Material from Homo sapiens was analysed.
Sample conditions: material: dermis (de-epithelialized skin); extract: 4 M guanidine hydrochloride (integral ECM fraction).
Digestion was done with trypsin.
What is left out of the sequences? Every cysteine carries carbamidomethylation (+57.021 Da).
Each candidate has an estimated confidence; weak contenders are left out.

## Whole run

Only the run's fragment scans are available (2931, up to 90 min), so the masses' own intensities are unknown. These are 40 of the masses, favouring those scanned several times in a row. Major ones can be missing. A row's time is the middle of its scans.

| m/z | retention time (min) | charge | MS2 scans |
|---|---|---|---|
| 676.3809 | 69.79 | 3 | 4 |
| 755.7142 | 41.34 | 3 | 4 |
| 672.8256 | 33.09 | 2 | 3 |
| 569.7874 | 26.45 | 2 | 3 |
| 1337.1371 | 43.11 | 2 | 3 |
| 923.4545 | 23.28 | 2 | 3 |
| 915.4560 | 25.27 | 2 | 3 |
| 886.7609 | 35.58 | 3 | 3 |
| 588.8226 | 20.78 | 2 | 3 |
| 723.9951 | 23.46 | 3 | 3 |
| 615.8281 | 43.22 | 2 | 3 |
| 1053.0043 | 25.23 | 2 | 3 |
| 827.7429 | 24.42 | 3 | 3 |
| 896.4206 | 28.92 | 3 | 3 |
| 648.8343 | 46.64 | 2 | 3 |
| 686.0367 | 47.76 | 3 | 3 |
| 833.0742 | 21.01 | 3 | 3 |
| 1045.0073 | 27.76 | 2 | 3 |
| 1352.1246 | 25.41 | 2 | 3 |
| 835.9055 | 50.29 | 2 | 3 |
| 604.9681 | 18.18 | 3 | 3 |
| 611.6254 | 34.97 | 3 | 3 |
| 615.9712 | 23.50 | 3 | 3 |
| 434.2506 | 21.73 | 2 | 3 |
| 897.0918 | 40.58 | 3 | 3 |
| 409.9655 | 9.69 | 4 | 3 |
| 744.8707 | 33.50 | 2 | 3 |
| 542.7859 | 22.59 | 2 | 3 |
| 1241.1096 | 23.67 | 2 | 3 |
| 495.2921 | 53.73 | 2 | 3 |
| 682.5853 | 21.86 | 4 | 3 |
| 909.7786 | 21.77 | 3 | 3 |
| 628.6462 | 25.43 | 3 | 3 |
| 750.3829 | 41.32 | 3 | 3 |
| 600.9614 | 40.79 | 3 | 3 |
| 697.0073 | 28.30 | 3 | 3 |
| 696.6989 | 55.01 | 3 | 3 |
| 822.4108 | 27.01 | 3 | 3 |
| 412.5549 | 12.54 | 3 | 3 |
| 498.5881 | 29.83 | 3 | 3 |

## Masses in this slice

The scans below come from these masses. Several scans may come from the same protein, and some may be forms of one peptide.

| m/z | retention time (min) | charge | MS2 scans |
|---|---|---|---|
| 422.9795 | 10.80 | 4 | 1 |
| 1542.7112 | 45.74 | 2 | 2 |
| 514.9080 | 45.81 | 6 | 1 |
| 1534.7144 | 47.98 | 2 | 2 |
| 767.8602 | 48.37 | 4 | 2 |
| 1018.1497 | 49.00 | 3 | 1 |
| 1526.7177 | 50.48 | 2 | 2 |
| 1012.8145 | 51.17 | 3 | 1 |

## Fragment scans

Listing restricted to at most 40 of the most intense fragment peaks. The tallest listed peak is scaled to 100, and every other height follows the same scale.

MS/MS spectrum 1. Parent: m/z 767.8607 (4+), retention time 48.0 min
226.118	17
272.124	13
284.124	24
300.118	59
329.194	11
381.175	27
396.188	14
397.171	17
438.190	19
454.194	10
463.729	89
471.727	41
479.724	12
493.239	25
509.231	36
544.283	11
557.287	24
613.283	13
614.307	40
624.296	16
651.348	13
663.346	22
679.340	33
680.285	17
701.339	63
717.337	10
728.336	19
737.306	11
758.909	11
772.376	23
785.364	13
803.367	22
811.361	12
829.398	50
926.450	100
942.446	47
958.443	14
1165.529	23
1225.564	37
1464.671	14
Proposed peptide: GLP[Oxidation]GPP[Oxidation]GAP[Oxidation]GPQGFQGPPGEP[Oxidation]GEPGASGPMGPR
Reliability: less likely, 20%
Could also be: GLP[Oxidation]GPPGAP[Oxidation]GPQGFQGPP[Oxidation]GEP[Oxidation]GEPGASGPMGPR [less likely, 10%]
The doubt is over which residue is modified.
Protein: Collagen alpha-1(I) chain (COL1A1, P02452), if the peptide is right
Matched peaks under the best match: 226.118 = internal PQ; 284.124 = internal PGE; 300.118 = internal GEP[Oxidation]; 329.194 = y3; 381.175 = internal P[Oxidation]GPP[Oxidation]; 396.188 = internal P[Oxidation]GPQ; 397.171 = internal PGEP[Oxidation]; 454.194 = internal PGEP[Oxidation]G; 463.729 = y10++; 509.231 = internal P[Oxidation]GPP[Oxidation]GA; 557.287 = y5; 613.283 = y13++; 614.307 = y6; 651.348 = a8; 679.340 = b8; 701.339 = y7; 772.376 = y8; 803.367 = y17++; 829.398 = y9; 926.450 = y10; 1225.564 = y13

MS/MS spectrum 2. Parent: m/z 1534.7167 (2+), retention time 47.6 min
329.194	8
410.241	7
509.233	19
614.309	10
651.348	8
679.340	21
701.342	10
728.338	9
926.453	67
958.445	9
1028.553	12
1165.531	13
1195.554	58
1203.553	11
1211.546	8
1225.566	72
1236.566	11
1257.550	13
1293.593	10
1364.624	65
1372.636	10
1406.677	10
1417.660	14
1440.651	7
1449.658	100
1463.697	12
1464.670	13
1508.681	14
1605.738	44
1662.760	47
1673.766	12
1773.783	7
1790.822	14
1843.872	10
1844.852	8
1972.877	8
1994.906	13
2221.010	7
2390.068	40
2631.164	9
Proposed peptide: GLP[Oxidation]GPP[Oxidation]GAP[Oxidation]GPQGFQGPPGEP[Oxidation]GEPGASGPMGPR
Reliability: less likely, 35%
Could also be: none close
Protein: Collagen alpha-1(I) chain (COL1A1, P02452), if the peptide is right
Matched peaks: 329.194 = y3; 509.233 = internal P[Oxidation]GPP[Oxidation]GA; 614.309 = y6; 651.348 = a8; 679.340 = b8; 701.342 = y7; 926.453 = y10; 1195.554 = y25++; 1225.566 = y13; 1364.624 = y29++; 1406.677 = b15; 1440.651 = y31-H2O++; 1449.658 = y31++; 1463.697 = b16; 1508.681 = y16; 1605.738 = y17; 1662.760 = y18; 1773.783 = y19-NH3; 1790.822 = y19; 1843.872 = b20; 1994.906 = y21; 2390.068 = y25

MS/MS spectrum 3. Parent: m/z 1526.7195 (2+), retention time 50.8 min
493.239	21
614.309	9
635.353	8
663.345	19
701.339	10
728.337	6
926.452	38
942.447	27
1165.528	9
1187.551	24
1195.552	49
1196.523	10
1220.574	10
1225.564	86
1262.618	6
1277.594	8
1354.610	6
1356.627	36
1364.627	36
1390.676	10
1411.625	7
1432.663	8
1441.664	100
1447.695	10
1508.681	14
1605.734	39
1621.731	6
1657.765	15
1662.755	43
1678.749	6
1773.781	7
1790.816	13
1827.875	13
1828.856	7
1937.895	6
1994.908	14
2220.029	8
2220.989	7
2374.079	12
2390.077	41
Proposed peptide: GLPGPP[Oxidation]GAP[Oxidation]GPQGFQGPPGEP[Oxidation]GEPGASGPMGPR
Reliability: less likely, 35%
Could also be: GLP[Oxidation]GPPGAP[Oxidation]GPQGFQGPPGEP[Oxidation]GEPGASGPMGPR [less likely, 35%]
The doubt is over which residue is modified.
Protein: Collagen alpha-1(I) chain (COL1A1, P02452), if the peptide is right
Matched peaks under the best match: 493.239 = internal PGPP[Oxidation]GA; 614.309 = y6; 635.353 = a8; 663.345 = b8; 701.339 = y7; 926.452 = y10; 1195.552 = y25++; 1225.564 = y13; 1262.618 = b14; 1354.610 = y14; 1364.627 = y29++; 1390.676 = b15; 1411.625 = y15; 1432.663 = y31-H2O++; 1441.664 = y31++; 1447.695 = b16; 1508.681 = y16; 1605.734 = y17; 1662.755 = y18; 1773.781 = y19-NH3; 1790.816 = y19; 1827.875 = b20; 1937.895 = y20; 1994.908 = y21; 2220.029 = y23; 2390.077 = y25

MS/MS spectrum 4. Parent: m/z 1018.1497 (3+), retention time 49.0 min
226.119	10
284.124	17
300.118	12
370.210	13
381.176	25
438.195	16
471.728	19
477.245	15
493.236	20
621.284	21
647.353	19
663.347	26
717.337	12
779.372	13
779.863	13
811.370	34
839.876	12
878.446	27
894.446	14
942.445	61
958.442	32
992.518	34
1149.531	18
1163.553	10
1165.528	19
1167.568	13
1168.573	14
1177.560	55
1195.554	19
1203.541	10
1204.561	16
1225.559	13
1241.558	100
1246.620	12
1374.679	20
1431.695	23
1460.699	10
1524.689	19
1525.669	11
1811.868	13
Proposed peptide: GLP[Oxidation]GPPGAPGPQGFQGPPGEP[Oxidation]GEPGASGPM[Oxidation]GPR
Reliability: less likely, 30%
Could also be: GLP[Oxidation]GPPGAPGPQGFQGPPGEP[Oxidation]GEP[Oxidation]GASGPMGPR [less likely, 10%]
The doubt is over which residue is modified.
Protein: Collagen alpha-1(I) chain (COL1A1, P02452), if the peptide is right
Matched peaks under the best match: 226.119 = internal PQ; 284.124 = internal PGE; 300.118 = internal GEP[Oxidation]; 381.176 = internal PPGE; 471.728 = y10++; 477.245 = internal PPGAPG; 621.284 = y13++; 663.347 = b8; 717.337 = y7; 779.372 = y17-CH4SO++; 811.370 = y17++; 839.876 = y18++; 878.446 = y10-CH4SO; 942.445 = y10; 1163.553 = y25-CH4SO++; 1177.560 = y13-CH4SO; 1195.554 = y25++; 1241.558 = y13; 1246.620 = b14; 1374.679 = b15; 1431.695 = b16; 1524.689 = y16; 1811.868 = b20

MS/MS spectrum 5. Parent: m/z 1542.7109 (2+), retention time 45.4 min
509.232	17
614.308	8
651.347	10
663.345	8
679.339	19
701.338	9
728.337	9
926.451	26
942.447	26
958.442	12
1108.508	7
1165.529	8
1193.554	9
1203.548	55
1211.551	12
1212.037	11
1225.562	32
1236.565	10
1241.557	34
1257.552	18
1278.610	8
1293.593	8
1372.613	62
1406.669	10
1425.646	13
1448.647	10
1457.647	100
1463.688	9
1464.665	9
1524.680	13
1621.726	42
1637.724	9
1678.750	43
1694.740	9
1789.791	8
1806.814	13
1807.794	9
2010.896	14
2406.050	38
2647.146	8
Proposed peptide: GLP[Oxidation]GPP[Oxidation]GAP[Oxidation]GPQGFQGPP[Oxidation]GEP[Oxidation]GEPGASGPMGPR
Reliability: less likely, 15%
Could also be: GLP[Oxidation]GPP[Oxidation]GAP[Oxidation]GPQGFQGPP[Oxidation]GEPGEP[Oxidation]GASGPMGPR [less likely, 10%]; GLP[Oxidation]GPP[Oxidation]GAP[Oxidation]GPQGFQGPPGEP[Oxidation]GEP[Oxidation]GASGPMGPR [less likely, 10%]
The doubt is over which residue is modified.
Protein: Collagen alpha-1(I) chain (COL1A1, P02452), if the peptide is right
Matched peaks under the best match: 509.232 = internal P[Oxidation]GPP[Oxidation]GA; 614.308 = y6; 651.347 = a8; 679.339 = b8; 701.338 = y7; 926.451 = y10; 1203.548 = y25++; 1225.562 = y13; 1278.610 = b14; 1372.613 = y29++; 1406.669 = b15; 1448.647 = y31-H2O++; 1457.647 = y31++; 1463.688 = b16; 1524.680 = y16; 1621.726 = y17; 1678.750 = y18; 1789.791 = y19-NH3; 1806.814 = y19; 2010.896 = y21; 2406.050 = y25

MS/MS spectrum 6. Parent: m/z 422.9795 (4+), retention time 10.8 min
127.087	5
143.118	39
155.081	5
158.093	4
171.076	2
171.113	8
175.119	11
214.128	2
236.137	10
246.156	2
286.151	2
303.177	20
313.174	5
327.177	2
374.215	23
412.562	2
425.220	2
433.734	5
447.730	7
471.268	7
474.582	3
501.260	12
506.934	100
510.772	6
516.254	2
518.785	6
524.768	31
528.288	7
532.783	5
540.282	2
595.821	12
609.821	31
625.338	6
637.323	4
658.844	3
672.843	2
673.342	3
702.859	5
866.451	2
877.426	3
Proposed peptide: GLPGERGRP[Oxidation]GAPGPAGAR
Reliability: more likely than not, 70%
Could also be: none close
Protein: Collagen alpha-1(I) chain (COL1A1, P02452), if the peptide is right
Matched peaks: 127.087 = internal PG-CO; 143.118 = a2; 155.081 = internal PG; 158.093 = y1-NH3; 171.076 = internal P[Oxidation]G; 171.113 = b2; 175.119 = y1; 214.128 = internal RG; 236.137 = y5++; 246.156 = y2; 286.151 = y3-NH3; 303.177 = y3; 313.174 = y7++; 327.177 = internal GRP[Oxidation]; 374.215 = y4; 412.562 = y13+++; 471.268 = y5; 474.582 = y15+++; 506.934 = y16+++; 528.288 = y6; 532.783 = b11++; 609.821 = b13++; 625.338 = y7; 702.859 = y15-NH3++; 866.451 = y10

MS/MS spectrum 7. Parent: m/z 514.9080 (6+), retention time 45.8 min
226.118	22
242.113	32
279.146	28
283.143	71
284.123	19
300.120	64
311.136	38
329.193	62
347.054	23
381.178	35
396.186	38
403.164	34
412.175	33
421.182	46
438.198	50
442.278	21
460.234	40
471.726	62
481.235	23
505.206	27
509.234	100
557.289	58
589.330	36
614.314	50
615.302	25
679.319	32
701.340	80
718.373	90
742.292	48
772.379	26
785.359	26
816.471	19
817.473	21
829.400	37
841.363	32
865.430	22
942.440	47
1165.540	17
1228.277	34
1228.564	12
Proposed peptide: GLP[Oxidation]GPPGAP[Oxidation]GPQGFQGPP[Oxidation]GEP[Oxidation]GEP[Oxidation]GASGPMGPR
Reliability: less likely, 15%
Could also be: GLP[Oxidation]GPP[Oxidation]GAP[Oxidation]GPQGFQGPPGEP[Oxidation]GEP[Oxidation]GASGPMGPR [less likely, 15%]
The doubt is over which residue is modified.
Protein: Collagen alpha-1(I) chain (COL1A1, P02452), if the peptide is right
Matched peaks under the best match: 226.118 = internal PGA; 242.113 = internal GAP[Oxidation]; 279.146 = y5++; 300.120 = internal P[Oxidation]GE; 329.193 = y3; 396.186 = internal P[Oxidation]GPQ; 460.234 = y4; 471.726 = y10++; 557.289 = y5; 614.314 = y6; 701.340 = y7; 772.379 = y8; 829.400 = y9; 942.440 = y10

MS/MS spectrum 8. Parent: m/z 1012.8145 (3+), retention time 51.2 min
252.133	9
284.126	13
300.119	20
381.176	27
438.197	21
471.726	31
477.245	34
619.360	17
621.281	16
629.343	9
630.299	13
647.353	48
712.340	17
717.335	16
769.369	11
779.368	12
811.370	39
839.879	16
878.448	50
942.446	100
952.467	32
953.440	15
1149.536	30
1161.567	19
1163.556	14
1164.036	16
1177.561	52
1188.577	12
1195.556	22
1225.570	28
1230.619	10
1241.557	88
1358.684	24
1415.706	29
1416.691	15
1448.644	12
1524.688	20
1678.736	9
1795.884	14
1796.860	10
Proposed peptide: GLPGPPGAPGPQGFQGPPGEP[Oxidation]GEPGASGPM[Oxidation]GPR
Reliability: less likely, 15%
Could also be: GLPGPPGAPGPQGFQGPPGEP[Oxidation]GEPGASGP[Oxidation]MGPR [less likely, 10%]; GLPGPPGAPGPQGFQGPPGEP[Oxidation]GEPGASGPMGP[Oxidation]R [less likely, 10%]
The doubt is over which residue is modified.
Protein: Collagen alpha-1(I) chain (COL1A1, P02452), if the peptide is right
Matched peaks under the best match: 252.133 = internal PGP; 284.126 = internal PGE; 300.119 = internal GEP[Oxidation]; 381.176 = internal PPGE; 471.726 = y10++; 477.245 = internal PGPPGA; 619.360 = a8; 621.281 = y13++; 629.343 = b8-H2O; 630.299 = y6; 647.353 = b8; 717.335 = y7; 779.368 = y17-CH4SO++; 811.370 = y17++; 839.879 = y18++; 878.448 = y10-CH4SO; 942.446 = y10; 1177.561 = y13-CH4SO; 1195.556 = y25++; 1230.619 = b14; 1241.557 = y13; 1358.684 = b15; 1415.706 = b16; 1524.688 = y16; 1678.736 = y18; 1795.884 = b20

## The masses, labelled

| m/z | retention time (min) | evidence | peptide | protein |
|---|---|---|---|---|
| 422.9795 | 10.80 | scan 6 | GLPGERGRP[Oxidation]GAPGPAGAR (uncertain) | COL1A1, if the peptide is right |
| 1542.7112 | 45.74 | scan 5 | GLP[Oxidation]GPP[Oxidation]GAP[Oxidation]GPQGFQGPP[Oxidation]GEP[Oxidation]GEPGASGPMGPR (only a guess) | COL1A1, if the peptide is right |
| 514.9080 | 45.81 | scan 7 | GLP[Oxidation]GPPGAP[Oxidation]GPQGFQGPP[Oxidation]GEP[Oxidation]GEP[Oxidation]GASGPMGPR (only a guess) | COL1A1, if the peptide is right |
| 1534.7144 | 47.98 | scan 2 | GLP[Oxidation]GPP[Oxidation]GAP[Oxidation]GPQGFQGPPGEP[Oxidation]GEPGASGPMGPR (only a guess) | COL1A1, if the peptide is right |
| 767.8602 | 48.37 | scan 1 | GLP[Oxidation]GPP[Oxidation]GAP[Oxidation]GPQGFQGPPGEP[Oxidation]GEPGASGPMGPR (only a guess) | COL1A1, if the peptide is right |
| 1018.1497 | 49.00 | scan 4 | GLP[Oxidation]GPPGAPGPQGFQGPPGEP[Oxidation]GEPGASGPM[Oxidation]GPR (only a guess) | COL1A1, if the peptide is right |
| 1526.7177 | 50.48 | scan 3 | GLPGPP[Oxidation]GAP[Oxidation]GPQGFQGPPGEP[Oxidation]GEPGASGPMGPR (only a guess) | COL1A1, if the peptide is right |
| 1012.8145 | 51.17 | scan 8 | GLPGPPGAPGPQGFQGPPGEP[Oxidation]GEPGASGPM[Oxidation]GPR (only a guess) | COL1A1, if the peptide is right |